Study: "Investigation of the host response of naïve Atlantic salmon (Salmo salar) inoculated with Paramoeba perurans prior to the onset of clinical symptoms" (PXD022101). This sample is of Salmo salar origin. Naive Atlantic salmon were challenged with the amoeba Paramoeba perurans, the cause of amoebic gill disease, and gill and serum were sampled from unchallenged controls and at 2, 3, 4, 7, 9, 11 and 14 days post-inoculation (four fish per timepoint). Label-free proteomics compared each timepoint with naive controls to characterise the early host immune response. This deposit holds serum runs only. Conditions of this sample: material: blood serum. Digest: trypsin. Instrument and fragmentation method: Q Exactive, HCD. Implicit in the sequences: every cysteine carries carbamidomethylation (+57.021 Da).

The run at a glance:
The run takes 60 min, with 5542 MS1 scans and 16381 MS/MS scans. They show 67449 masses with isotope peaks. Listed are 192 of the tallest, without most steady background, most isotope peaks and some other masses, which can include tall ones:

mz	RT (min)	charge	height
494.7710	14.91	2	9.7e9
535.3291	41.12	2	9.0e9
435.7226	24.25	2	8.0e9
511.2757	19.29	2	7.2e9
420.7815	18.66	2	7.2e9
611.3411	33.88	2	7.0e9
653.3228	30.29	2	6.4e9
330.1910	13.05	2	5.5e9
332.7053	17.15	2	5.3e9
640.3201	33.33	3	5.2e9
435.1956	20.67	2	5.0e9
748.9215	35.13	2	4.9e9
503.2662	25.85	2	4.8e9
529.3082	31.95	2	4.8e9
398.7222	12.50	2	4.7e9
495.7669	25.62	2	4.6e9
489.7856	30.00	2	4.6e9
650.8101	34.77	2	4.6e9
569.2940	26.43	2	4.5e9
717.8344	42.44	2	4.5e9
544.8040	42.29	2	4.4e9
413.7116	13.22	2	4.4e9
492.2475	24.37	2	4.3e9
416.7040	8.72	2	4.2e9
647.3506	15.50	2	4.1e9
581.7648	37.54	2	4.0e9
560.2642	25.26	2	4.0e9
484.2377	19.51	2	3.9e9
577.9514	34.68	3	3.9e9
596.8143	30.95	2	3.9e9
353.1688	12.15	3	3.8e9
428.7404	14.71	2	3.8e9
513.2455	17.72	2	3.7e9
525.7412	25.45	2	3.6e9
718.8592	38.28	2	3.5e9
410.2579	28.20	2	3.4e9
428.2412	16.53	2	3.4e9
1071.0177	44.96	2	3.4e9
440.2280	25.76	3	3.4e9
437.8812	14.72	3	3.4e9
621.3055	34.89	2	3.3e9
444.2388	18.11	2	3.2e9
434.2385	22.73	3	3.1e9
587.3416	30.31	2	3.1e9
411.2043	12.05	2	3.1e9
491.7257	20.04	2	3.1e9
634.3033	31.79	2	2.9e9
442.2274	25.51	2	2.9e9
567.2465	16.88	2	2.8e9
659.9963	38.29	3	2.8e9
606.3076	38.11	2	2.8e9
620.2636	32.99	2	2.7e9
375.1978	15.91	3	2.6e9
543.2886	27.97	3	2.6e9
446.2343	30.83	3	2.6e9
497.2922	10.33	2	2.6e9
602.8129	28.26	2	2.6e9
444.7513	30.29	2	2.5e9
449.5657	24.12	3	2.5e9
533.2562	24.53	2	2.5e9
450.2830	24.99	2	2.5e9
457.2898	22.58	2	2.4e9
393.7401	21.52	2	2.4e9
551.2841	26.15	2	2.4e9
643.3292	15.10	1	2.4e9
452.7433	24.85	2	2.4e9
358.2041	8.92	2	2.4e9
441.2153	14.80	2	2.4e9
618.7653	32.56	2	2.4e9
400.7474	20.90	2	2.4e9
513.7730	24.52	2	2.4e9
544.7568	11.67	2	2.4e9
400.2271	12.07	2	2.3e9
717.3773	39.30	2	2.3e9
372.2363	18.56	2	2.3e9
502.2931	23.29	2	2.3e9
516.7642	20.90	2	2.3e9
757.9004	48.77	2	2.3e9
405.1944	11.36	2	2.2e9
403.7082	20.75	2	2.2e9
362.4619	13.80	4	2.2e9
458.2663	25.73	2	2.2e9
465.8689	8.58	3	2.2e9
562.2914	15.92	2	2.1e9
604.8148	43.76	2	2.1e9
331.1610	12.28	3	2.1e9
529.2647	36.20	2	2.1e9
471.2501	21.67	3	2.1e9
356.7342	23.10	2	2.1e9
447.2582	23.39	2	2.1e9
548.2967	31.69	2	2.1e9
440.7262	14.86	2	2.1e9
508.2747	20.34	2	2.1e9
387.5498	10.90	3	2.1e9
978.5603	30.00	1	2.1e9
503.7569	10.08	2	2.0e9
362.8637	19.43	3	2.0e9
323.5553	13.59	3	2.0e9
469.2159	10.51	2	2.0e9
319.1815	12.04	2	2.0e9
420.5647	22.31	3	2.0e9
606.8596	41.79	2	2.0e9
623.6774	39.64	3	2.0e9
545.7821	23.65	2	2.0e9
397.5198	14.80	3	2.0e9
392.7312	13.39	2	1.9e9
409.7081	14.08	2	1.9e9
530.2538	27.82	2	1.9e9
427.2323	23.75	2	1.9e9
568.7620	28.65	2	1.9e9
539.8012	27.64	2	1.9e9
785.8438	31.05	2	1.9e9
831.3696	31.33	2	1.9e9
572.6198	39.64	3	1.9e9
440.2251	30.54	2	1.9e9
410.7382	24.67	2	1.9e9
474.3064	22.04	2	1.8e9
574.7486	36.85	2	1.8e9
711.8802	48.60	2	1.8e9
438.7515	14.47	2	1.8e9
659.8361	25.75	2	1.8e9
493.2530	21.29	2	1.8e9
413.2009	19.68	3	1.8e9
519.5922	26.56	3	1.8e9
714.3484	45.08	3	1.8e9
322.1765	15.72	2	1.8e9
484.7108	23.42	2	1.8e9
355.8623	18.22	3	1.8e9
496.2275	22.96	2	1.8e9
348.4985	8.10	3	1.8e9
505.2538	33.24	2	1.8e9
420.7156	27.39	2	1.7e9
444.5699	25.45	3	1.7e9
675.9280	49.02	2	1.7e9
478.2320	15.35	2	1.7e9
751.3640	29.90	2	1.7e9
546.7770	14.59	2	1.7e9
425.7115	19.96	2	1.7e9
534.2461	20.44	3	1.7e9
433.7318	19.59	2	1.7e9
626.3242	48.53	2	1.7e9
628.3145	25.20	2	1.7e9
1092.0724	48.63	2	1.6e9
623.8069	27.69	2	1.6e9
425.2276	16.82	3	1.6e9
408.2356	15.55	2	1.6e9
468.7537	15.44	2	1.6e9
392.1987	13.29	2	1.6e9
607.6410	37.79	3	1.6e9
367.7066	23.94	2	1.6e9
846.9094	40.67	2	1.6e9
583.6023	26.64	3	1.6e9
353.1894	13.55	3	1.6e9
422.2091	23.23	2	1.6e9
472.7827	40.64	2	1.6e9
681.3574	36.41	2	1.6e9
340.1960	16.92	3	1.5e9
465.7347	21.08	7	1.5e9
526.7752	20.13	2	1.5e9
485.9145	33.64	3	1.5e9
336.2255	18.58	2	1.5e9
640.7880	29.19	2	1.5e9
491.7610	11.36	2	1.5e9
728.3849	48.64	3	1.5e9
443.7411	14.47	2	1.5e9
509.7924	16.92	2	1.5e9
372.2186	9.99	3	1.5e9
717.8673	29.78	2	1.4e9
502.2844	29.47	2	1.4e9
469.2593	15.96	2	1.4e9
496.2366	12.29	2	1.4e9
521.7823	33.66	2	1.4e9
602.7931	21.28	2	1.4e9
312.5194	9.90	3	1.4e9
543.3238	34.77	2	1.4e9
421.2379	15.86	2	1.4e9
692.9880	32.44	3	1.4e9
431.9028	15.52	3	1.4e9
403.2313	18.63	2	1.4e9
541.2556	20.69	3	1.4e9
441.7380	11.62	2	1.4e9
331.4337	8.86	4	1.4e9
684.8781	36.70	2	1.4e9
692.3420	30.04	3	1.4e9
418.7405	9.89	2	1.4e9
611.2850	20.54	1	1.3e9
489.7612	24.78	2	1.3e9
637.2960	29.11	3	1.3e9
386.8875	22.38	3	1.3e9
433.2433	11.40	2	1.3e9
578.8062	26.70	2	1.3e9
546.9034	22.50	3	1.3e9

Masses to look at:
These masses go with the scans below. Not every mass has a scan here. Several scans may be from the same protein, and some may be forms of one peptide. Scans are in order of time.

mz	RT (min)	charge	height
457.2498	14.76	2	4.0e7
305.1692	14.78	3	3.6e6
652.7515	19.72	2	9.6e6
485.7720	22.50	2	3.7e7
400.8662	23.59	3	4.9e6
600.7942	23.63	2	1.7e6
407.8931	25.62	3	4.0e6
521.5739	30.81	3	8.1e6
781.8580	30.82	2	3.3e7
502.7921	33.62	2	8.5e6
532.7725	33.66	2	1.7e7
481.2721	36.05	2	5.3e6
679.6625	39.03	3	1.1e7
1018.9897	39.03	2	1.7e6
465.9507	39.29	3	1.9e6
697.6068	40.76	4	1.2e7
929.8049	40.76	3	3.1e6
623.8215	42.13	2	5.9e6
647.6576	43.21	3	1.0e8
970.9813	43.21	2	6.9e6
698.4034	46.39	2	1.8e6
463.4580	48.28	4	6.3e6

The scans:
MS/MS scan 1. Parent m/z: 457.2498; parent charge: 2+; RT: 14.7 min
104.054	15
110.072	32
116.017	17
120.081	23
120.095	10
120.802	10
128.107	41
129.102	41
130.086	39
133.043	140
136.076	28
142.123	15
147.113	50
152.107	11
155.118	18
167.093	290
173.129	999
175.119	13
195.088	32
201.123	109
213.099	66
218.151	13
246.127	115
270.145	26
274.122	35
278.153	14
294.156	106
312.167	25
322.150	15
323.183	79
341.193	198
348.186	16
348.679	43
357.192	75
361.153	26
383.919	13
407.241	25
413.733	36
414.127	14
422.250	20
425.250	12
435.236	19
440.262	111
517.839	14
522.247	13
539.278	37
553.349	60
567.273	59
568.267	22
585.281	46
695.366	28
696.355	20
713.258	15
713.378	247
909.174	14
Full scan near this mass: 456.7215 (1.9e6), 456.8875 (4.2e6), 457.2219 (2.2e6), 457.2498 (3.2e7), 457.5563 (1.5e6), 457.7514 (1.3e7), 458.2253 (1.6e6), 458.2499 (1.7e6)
Match: TVCLPPAR
Est. probability: 85%
Marked peaks: 175.119 y1; 440.262 y4; 553.349 y5; 713.378 y6; 357.192 y6++; 201.123 b2; 361.153 b3; 422.250 y4-H2O; 696.355 y6-NH3; 348.679 y6-NH3++; 173.129 a2; 246.127 int CL-CO; 274.122 int CL; 133.043 imm(C(cam))

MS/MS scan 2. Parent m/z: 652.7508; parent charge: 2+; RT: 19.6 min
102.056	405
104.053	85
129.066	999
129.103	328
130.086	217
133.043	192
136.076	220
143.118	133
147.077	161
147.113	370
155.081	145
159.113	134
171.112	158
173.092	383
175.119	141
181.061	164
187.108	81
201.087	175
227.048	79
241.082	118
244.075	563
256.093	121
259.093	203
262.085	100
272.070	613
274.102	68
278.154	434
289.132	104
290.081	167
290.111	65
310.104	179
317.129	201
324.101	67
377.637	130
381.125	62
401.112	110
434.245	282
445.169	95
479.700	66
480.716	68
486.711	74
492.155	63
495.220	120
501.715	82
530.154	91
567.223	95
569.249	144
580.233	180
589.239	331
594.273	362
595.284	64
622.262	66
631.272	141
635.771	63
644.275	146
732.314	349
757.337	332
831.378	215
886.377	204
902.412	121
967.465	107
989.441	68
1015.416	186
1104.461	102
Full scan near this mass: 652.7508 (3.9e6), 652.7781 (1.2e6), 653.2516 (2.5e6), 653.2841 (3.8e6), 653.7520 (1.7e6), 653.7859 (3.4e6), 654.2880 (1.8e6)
Match: ECEEYCGVMK
Est. probability: 99%
Marked peaks: 147.113 y1; 278.154 y2; 434.245 y4; 594.273 y5; 757.337 y6; 886.377 y7; 1015.416 y8; 290.081 b2; 129.103 y1-H2O; 130.086 y1-NH3; 272.070 b2-H2O; 401.112 b3-H2O; 530.154 b4-H2O; 102.056 a1; 262.085 a2; 317.129 int CGV; 381.125 int YCG; 104.053 imm(M); 133.043 imm(C(cam)); 136.076 imm(Y)

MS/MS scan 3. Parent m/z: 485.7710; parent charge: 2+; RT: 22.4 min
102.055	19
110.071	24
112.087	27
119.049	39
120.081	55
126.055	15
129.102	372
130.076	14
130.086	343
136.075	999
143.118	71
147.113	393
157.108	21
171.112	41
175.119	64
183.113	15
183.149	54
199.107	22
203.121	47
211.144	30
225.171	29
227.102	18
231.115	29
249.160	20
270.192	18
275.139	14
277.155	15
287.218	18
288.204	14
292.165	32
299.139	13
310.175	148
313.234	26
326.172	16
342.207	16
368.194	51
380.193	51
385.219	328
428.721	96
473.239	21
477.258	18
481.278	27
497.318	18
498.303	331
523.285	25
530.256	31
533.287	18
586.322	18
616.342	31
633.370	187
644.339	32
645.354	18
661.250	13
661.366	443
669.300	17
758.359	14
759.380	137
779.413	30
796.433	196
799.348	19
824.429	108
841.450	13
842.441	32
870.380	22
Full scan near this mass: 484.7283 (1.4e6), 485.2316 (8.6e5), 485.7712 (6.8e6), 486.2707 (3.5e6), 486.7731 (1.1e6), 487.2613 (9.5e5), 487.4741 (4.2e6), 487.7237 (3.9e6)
Match: RLDLYYK
Est. probability: 99%
Marked peaks: 147.113 y1; 310.175 y2; 473.239 y3; 586.322 y4; 270.192 b2; 385.219 b3; 498.303 b4; 661.366 b5; 824.429 b6; 129.102 y1-H2O; 130.086 y1-NH3; 292.165 y2-H2O; 368.194 b3-NH3; 481.278 b4-NH3; 644.339 b5-NH3; 633.370 a5; 796.433 a6; 477.258 precursor-NH3++; 249.160 int LY-CO; 277.155 int LY; 112.087 imm(R-NH3); 136.075 imm(Y)

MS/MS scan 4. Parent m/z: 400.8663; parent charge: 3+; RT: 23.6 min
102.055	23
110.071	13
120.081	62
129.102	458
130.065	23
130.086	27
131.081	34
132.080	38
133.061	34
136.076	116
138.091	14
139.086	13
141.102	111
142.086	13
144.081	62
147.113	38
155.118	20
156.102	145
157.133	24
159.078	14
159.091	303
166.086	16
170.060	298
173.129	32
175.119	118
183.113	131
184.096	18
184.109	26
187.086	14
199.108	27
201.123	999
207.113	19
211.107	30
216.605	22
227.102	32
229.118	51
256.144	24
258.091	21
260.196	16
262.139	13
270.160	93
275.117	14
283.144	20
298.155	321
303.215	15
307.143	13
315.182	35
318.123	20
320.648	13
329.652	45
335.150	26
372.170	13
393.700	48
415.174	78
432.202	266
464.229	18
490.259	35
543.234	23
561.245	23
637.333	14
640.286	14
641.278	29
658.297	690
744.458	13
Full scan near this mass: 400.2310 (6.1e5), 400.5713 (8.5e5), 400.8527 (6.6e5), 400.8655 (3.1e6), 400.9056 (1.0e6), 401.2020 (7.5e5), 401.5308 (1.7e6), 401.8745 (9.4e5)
Match: DIWKPEPCR
Est. probability: 99%
Marked peaks: 175.119 y1; 335.150 y2; 432.202 y3; 216.605 y3++; 561.245 y4; 658.297 y5; 329.652 y5++; 393.700 y6++; 229.118 b2; 318.123 y2-NH3; 415.174 y3-NH3; 543.234 y4-H2O; 640.286 y5-H2O; 320.648 y5-H2O++; 211.107 b2-H2O; 201.123 a2; 199.108 int PE-CO; 227.102 int PE; 258.091 int PC; 315.182 int WK; 102.055 imm(E); 159.091 imm(W)

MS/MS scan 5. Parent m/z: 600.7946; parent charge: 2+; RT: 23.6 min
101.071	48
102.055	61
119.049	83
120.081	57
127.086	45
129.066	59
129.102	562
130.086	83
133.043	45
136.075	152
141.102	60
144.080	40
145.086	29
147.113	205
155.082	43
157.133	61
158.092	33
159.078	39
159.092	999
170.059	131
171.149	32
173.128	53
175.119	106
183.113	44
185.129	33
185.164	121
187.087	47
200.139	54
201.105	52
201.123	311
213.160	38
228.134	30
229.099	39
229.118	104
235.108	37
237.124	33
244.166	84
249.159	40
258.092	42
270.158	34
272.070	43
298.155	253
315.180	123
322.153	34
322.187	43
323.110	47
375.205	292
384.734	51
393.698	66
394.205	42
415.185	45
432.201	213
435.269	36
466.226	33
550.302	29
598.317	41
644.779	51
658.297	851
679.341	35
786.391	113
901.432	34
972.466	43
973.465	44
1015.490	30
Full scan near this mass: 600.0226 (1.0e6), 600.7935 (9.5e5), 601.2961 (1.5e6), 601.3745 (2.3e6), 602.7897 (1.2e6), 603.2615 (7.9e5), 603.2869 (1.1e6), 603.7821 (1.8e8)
Same neutral mass as scan 4, at another charge and at about the same time. Recurring here: scan 4's b2, y1, y3, y5 and y6++.
Match: DIWKPEPCR
Est. probability: 95%
Marked peaks: 175.119 y1; 432.201 y3; 658.297 y5; 786.391 y6; 393.698 y6++; 972.466 y7; 229.118 b2; 158.092 y1-NH3; 201.123 a2; 258.092 int PC; 315.180 int WK; 102.055 imm(E); 133.043 imm(C(cam)); 159.092 imm(W); 973.465 y7 isotope

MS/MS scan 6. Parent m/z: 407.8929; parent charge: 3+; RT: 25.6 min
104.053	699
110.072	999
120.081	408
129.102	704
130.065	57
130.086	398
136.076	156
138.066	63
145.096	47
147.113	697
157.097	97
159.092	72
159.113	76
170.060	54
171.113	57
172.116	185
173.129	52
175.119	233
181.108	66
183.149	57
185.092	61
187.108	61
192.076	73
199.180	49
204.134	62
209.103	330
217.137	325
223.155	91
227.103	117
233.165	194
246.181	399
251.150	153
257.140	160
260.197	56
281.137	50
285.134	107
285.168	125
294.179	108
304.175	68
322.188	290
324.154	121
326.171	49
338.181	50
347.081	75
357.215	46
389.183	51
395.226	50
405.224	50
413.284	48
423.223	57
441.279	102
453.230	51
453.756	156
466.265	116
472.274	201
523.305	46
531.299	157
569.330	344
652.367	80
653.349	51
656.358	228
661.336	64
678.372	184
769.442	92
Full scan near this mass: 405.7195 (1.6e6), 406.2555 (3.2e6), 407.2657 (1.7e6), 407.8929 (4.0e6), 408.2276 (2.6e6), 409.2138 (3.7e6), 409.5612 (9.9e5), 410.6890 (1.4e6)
Match: MLAHLSPPEVK
Est. probability: 99%
Marked peaks: 147.113 y1; 246.181 y2; 472.274 y4; 569.330 y5; 285.168 y5++; 656.358 y6; 769.442 y7; 453.756 y8++; 453.230 b4; 653.349 b6; 129.102 y1-H2O; 130.086 y1-NH3; 357.215 y3-H2O; 217.137 a2; 157.097 int SP-CO; 181.108 int AH-CO; 185.092 int SP; 209.103 int AH; 223.155 int HL-CO; 227.103 int PE; 251.150 int HL; 322.188 int LAH; 324.154 int PPE; 326.171 int PEV; 338.181 int HLS; 395.226 int LSPP; 423.223 int PPEV; 104.053 imm(M); 110.072 imm(H)

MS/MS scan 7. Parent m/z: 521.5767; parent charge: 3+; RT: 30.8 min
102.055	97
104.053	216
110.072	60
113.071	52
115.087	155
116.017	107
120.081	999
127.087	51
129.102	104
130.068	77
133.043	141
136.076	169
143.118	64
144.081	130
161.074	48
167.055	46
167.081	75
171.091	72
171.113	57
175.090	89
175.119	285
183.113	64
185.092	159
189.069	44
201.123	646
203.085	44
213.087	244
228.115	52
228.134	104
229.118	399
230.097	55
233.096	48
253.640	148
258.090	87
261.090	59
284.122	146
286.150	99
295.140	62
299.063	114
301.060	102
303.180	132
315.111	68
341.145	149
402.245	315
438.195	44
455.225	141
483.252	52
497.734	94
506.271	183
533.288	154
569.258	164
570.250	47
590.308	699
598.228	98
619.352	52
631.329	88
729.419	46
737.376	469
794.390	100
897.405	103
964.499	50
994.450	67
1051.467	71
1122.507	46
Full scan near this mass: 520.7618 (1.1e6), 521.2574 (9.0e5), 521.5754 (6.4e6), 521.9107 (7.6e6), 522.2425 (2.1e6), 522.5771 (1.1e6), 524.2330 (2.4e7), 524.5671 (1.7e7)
Match: VEPDAGPCFGMVQR
Est. probability: 99%
Marked peaks: 175.119 y1; 303.180 y2; 402.245 y3; 533.288 y4; 590.308 y5; 737.376 y6; 897.405 y7; 994.450 y8; 497.734 y8++; 1051.467 y9; 1122.507 y10; 229.118 b2; 569.258 b6; 286.150 y2-NH3; 201.123 a2; 161.074 int GM-CO; 185.092 int PD-CO; 189.069 int GM; 213.087 int PD; 228.134 int VQ; 230.097 int PC-CO; 258.090 int PC; 284.122 int PDA; 315.111 int GPC; 341.145 int PDAG; 438.195 int PDAGP; 598.228 int PDAGPC; 102.055 imm(E); 104.053 imm(M); 120.081 imm(F); 133.043 imm(C(cam))

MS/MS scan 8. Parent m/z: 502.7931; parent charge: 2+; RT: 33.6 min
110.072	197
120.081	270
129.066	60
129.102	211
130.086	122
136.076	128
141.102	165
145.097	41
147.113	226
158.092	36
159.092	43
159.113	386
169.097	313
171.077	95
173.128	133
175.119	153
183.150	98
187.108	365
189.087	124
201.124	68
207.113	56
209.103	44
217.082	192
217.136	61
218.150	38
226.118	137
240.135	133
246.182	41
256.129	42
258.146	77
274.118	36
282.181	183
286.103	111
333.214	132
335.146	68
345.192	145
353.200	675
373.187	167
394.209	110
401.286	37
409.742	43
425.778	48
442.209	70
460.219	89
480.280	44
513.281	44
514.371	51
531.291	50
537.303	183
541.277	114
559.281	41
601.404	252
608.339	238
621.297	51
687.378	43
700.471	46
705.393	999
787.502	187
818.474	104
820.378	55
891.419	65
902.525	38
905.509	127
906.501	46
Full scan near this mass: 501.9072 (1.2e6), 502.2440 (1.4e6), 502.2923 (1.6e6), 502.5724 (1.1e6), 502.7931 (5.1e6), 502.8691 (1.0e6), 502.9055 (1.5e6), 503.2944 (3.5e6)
Match: VSLPAGFSVK
Est. probability: 99%
Marked peaks: 147.113 y1; 246.182 y2; 333.214 y3; 480.280 y4; 537.303 y5; 608.339 y6; 705.393 y7; 353.200 y7++; 818.474 y8; 409.742 y8++; 905.509 y9; 187.108 b2; 129.102 y1-H2O; 130.086 y1-NH3; 687.378 y7-H2O; 169.097 b2-H2O; 282.181 b3-H2O; 159.113 a2; 129.066 int AG; 173.128 int SL-CO; 201.124 int SL; 226.118 int PAG; 373.187 int PAGF; 460.219 int PAGFS; 120.081 imm(F)

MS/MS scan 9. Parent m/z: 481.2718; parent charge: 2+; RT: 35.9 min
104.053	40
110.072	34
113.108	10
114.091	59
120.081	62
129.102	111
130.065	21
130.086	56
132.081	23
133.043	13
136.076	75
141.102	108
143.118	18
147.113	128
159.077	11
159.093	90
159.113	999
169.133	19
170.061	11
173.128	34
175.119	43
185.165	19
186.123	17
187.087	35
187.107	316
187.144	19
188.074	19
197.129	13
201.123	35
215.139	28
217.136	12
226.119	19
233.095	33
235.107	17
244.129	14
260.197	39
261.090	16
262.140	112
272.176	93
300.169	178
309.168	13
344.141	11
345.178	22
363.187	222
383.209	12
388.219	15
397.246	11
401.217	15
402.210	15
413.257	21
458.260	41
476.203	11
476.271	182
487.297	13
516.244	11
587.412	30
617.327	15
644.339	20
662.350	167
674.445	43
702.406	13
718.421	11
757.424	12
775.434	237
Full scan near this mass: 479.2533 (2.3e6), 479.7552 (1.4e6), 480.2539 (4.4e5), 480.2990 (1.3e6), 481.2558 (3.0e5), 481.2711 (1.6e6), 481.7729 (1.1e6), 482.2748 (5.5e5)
Match: SVLWLTDK
Est. probability: 99%
Marked peaks: 147.113 y1; 262.140 y2; 363.187 y3; 476.271 y4; 662.350 y5; 775.434 y6; 388.219 y6++; 187.107 b2; 129.102 y1-H2O; 130.086 y1-NH3; 244.129 y2-H2O; 345.178 y3-H2O; 458.260 y4-H2O; 644.339 y5-H2O; 757.424 y6-H2O; 159.113 a2; 187.144 int LT-CO; 197.129 int LT-H2O; 215.139 int LT; 272.176 int LW-CO; 300.169 int LW; 383.209 int WLT-H2O; 401.217 int WLT; 413.257 int LWL; 516.244 int WLTD; 159.093 imm(W)

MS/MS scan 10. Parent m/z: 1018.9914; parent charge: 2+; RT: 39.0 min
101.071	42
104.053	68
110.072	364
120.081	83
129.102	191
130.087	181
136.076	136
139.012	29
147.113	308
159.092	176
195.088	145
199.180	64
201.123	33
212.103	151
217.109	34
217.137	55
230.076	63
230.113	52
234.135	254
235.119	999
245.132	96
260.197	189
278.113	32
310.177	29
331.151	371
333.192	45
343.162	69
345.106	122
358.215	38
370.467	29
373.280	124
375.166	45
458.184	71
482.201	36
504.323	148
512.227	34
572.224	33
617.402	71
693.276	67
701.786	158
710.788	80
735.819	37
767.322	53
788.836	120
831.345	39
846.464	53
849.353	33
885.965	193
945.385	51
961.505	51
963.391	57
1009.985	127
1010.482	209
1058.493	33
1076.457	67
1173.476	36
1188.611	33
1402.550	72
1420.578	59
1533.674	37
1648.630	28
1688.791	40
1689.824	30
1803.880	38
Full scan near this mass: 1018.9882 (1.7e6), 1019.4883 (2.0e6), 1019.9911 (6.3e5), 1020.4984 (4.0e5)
Match: HPNYSSYNIDNDIMLIK
Est. probability: 99%
Marked peaks: 147.113 y1; 260.197 y2; 373.280 y3; 504.323 y4; 617.402 y5; 846.464 y7; 961.505 y8; 1188.611 y10; 1688.791 y14; 235.119 b2; 512.227 b4; 849.353 b7; 963.391 b8; 482.201 b8++; 1420.578 b12; 710.788 b12++; 1533.674 b13; 767.322 b13++; 129.102 y1-H2O; 130.087 y1-NH3; 217.109 b2-H2O; 331.151 b3-H2O; 831.345 b7-H2O; 945.385 b8-H2O; 1173.476 b10-H2O; 1402.550 b12-H2O; 701.786 b12-H2O++; 1009.985 precursor-H2O++; 1010.482 precursor-NH3++; 212.103 int PN; 217.137 int IM-CO; 230.076 int DN; 245.132 int IM; 278.113 int NY; 343.162 int NID; 345.106 int DND; 358.215 int IML; 375.166 int PNY; 104.053 imm(M); 110.072 imm(H); 136.076 imm(Y)

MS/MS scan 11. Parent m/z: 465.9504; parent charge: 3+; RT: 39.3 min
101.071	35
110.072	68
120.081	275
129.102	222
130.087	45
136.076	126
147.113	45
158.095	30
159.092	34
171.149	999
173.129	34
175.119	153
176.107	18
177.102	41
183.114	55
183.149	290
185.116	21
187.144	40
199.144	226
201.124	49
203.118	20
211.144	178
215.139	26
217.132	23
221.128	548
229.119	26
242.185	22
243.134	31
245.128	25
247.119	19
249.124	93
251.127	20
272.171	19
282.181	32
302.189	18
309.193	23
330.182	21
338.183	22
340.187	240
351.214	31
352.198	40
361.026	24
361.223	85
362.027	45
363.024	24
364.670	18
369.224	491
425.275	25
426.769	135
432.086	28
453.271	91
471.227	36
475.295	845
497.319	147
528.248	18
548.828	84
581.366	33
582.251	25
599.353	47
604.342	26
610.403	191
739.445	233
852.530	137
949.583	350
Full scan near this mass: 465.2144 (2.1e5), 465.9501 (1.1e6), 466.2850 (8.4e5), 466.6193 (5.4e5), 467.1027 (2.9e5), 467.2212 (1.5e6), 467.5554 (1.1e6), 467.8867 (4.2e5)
Match: VVTFPLELKPPR
Est. probability: 99%
Marked peaks: 175.119 y1; 272.171 y2; 369.224 y3; 185.116 y3++; 497.319 y4; 610.403 y5; 739.445 y6; 852.530 y7; 426.769 y7++; 949.583 y8; 475.295 y8++; 548.828 y9++; 599.353 y10++; 199.144 b2; 158.095 y1-NH3; 351.214 y3-H2O; 352.198 y3-NH3; 361.223 y6-H2O++; 282.181 b3-H2O; 171.149 a2; 173.129 int VT-CO; 183.114 int VT-H2O; 183.149 int PL-CO; 201.124 int VT; 211.144 int PL; 215.139 int LE-CO; 217.132 int FP-CO; 221.128 int TF-CO; 242.185 int LK; 243.134 int LE; 245.128 int FP; 249.124 int TF; 340.187 int PLE; 453.271 int PLEL; 581.366 int PLELK; 120.081 imm(F)

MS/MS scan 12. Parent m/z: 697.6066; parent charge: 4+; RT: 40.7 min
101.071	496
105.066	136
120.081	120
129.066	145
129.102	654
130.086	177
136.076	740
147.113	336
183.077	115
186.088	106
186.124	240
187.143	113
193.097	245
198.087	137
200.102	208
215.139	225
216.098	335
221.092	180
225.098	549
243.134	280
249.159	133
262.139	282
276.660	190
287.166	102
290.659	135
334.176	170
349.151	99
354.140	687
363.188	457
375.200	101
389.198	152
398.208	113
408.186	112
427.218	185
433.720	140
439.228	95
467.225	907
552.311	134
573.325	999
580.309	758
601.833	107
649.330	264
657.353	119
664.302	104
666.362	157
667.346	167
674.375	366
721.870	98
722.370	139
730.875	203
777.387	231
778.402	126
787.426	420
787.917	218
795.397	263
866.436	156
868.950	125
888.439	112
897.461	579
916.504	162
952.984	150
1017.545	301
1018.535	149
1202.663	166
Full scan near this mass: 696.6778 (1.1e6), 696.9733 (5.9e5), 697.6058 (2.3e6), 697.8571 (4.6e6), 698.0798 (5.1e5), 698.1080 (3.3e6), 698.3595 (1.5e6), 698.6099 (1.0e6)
Match: SHELISQAQGYLEEGKTEITPLTDK
Est. probability: 99%
Marked peaks: 147.113 y1; 262.139 y2; 363.188 y3; 573.325 y5; 287.166 y5++; 674.375 y6; 916.504 y8; 1017.545 y9; 1202.663 y11; 601.833 y11++; 666.362 y12++; 730.875 y13++; 787.426 y14++; 868.950 y15++; 897.461 y16++; 225.098 b2; 354.140 b3; 467.225 b4; 580.309 b5; 290.659 b5++; 667.346 b6; 334.176 b6++; 795.397 b7; 398.208 b7++; 866.436 b8; 433.720 b8++; 129.102 y1-H2O; 130.086 y1-NH3; 657.353 y6-NH3; 721.870 y13-H2O++; 722.370 y13-NH3++; 952.984 y17-NH3++; 649.330 b6-H2O; 777.387 b7-H2O; 389.198 b7-H2O++; 439.228 a4; 552.311 a5; 186.088 int QG; 186.124 int GK; 187.143 int IT-CO; 193.097 int GY-CO; 198.087 int SQ-H2O; 200.102 int QA; 215.139 int IT; 216.098 int SQ; 221.092 int GY; 243.134 int EL; 349.151 int QGY; 427.218 int PLTD; 101.071 imm(Q); 136.076 imm(Y)

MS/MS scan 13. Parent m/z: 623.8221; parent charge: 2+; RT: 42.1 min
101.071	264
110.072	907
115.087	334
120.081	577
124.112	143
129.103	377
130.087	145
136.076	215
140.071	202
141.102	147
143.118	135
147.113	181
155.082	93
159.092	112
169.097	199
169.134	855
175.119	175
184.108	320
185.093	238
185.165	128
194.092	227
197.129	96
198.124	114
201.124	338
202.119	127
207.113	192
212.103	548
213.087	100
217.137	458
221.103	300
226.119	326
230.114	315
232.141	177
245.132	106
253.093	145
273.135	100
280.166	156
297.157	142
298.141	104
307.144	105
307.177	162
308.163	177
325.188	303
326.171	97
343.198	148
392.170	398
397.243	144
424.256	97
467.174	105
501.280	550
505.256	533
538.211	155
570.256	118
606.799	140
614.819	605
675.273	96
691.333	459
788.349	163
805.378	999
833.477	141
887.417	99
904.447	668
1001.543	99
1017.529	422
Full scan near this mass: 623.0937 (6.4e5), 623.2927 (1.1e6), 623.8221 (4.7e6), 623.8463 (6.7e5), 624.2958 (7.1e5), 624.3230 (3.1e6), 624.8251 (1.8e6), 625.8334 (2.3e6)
Match: QTLVNWLCGR
Est. probability: 99%
Marked peaks: 175.119 y1; 232.141 y2; 392.170 y3; 505.256 y4; 691.333 y5; 805.378 y6; 904.447 y7; 1017.529 y8; 230.114 b2; 343.198 b3; 788.349 y6-NH3; 887.417 y7-NH3; 212.103 b2-H2O; 213.087 b2-NH3; 325.188 b3-H2O; 326.171 b3-NH3; 424.256 b4-H2O; 101.071 a1; 202.119 a2; 614.819 precursor-H2O++; 159.092 imm(W)

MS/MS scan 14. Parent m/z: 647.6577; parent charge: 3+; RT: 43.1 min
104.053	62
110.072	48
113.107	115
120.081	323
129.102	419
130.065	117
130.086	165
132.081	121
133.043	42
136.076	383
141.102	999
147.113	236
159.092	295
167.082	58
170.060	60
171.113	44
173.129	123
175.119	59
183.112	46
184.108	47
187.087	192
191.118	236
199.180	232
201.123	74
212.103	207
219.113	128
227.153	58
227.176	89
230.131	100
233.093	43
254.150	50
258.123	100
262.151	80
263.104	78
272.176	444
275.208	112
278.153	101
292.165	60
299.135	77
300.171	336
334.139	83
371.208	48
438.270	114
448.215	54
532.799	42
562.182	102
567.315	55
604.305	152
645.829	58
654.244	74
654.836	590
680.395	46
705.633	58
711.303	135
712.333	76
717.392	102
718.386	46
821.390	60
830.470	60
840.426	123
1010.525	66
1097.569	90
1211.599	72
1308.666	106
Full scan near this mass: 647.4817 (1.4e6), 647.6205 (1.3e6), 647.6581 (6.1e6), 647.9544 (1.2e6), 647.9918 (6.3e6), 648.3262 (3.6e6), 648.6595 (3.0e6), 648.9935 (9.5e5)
Match: IWAFDPNSGLCLEYKK
Est. probability: 98%
Marked peaks: 147.113 y1; 275.208 y2; 438.270 y3; 567.315 y4; 680.395 y5; 840.426 y6; 1010.525 y8; 1097.569 y9; 1211.599 y10; 1308.666 y11; 654.836 y11++; 821.390 y14++; 300.171 b2; 371.208 b3; 129.102 y1-H2O; 130.086 y1-NH3; 645.829 y11-H2O++; 272.176 a2; 171.113 int GL; 184.108 int PN-CO; 191.118 int AF-CO; 212.103 int PN; 219.113 int AF; 258.123 int WA; 263.104 int FD; 292.165 int YK; 299.135 int PNS; 334.139 int AFD; 120.081 imm(F); 133.043 imm(C(cam)); 136.076 imm(Y); 159.092 imm(W)

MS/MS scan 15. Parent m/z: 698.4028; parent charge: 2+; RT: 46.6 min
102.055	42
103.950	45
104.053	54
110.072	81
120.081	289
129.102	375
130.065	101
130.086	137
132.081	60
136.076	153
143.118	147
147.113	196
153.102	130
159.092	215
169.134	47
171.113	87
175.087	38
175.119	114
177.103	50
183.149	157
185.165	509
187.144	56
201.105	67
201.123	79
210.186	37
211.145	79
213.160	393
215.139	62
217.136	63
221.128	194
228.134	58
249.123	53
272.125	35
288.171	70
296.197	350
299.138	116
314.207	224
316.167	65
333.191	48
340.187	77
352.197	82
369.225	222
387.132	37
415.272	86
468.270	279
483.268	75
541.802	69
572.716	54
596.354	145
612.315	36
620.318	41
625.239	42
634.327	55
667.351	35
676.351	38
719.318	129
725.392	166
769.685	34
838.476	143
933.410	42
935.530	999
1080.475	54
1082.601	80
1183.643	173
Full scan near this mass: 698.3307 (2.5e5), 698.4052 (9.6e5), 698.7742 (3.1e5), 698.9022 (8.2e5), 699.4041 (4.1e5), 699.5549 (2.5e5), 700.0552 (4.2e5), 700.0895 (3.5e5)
Match: LVTFPLELNPPR
Est. probability: 99%
Marked peaks: 175.119 y1; 369.225 y3; 483.268 y4; 596.354 y5; 725.392 y6; 838.476 y7; 935.530 y8; 468.270 y8++; 1082.601 y9; 541.802 y9++; 1183.643 y10; 213.160 b2; 314.207 b3; 352.197 y3-NH3; 296.197 b3-H2O; 185.165 a2; 183.149 int PL-CO; 201.123 int VT; 211.145 int PL; 221.128 int TF-CO; 228.134 int LN; 249.123 int TF; 340.187 int PLE; 102.055 imm(E); 120.081 imm(F)

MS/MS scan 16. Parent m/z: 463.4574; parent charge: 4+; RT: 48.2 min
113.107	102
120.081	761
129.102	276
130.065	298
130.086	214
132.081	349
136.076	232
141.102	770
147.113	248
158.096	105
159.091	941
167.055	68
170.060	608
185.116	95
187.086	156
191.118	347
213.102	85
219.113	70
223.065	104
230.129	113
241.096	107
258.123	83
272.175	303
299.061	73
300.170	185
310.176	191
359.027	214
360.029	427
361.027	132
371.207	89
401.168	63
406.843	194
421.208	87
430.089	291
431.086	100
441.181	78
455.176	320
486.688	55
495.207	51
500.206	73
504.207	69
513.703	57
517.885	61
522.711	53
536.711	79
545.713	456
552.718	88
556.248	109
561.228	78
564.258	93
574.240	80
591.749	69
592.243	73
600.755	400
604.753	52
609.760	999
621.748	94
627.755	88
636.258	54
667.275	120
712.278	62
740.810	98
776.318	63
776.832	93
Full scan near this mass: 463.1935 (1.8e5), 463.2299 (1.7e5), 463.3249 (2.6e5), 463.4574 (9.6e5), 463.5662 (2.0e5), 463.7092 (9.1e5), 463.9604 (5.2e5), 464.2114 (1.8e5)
Match: unidentified

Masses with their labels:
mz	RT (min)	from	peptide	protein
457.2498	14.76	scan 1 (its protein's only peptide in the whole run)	TVCLPPAR	plaub (rests on one peptide)
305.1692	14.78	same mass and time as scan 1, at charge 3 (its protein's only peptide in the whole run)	TVCLPPAR	plaub (rests on one peptide)
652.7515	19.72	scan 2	ECEEYCGVMK	AMBP
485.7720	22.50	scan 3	RLDLYYK	Adenylate kinase isoenzyme 1 (A0ABM3FAL5)
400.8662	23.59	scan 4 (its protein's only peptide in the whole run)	DIWKPEPCR	Collagen alpha-2(V) chain (A0A1S3PQP1) (rests on one peptide)
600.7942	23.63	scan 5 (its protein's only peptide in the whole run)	DIWKPEPCR	Collagen alpha-2(V) chain (A0A1S3PQP1) (rests on one peptide)
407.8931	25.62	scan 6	MLAHLSPPEVK	pfkmb
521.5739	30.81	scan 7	VEPDAGPCFGMVQR	AMBP
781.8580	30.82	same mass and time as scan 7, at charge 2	VEPDAGPCFGMVQR	AMBP
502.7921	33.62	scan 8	VSLPAGFSVK	Bifunctional epoxide hydrolase 2 isoform X1 (A0ABM3E855)
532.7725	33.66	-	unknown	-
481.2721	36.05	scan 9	SVLWLTDK	pfkmb
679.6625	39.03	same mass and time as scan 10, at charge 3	HPNYSSYNIDNDIMLIK	Trypsin-1 (P35031)
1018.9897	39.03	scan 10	HPNYSSYNIDNDIMLIK	Trypsin-1 (P35031)
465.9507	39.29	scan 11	VVTFPLELKPPR	a variant or close relative of Hemicentin-1-like (A0ABM3EE95)
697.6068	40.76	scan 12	SHELISQAQGYLEEGKTEITPLTDK	AFP4
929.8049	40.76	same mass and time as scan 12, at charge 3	SHELISQAQGYLEEGKTEITPLTDK	AFP4
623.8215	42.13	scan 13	QTLVNWLCGR	C-type lectin domain family 4 member M isoform X1 (A0ABM3EGV6)
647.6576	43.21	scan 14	IWAFDPNSGLCLEYKK	AMBP
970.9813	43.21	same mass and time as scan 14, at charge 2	IWAFDPNSGLCLEYKK	AMBP
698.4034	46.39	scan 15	LVTFPLELNPPR	Hemicentin-1-like (A0ABM3EE95)
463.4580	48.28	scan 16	unknown	-

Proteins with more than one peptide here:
- Scans 2, 7 and 14: 3 peptides of Protein AMBP (AMBP, B5XD04). These scans cover residues 239-252, 308-323 and 338-347 of its 357 residues.
- Scans 6 and 9: 2 peptides of ATP-dependent 6-phosphofructokinase (pfkmb, A0A1S3LCK1). These scans cover residues 385-395 and 680-687 of its 780 residues.
- Scans 11 and 15: 2 peptides of Hemicentin-1-like (LOC106598884, A0ABM3EE95) or of its close relatives.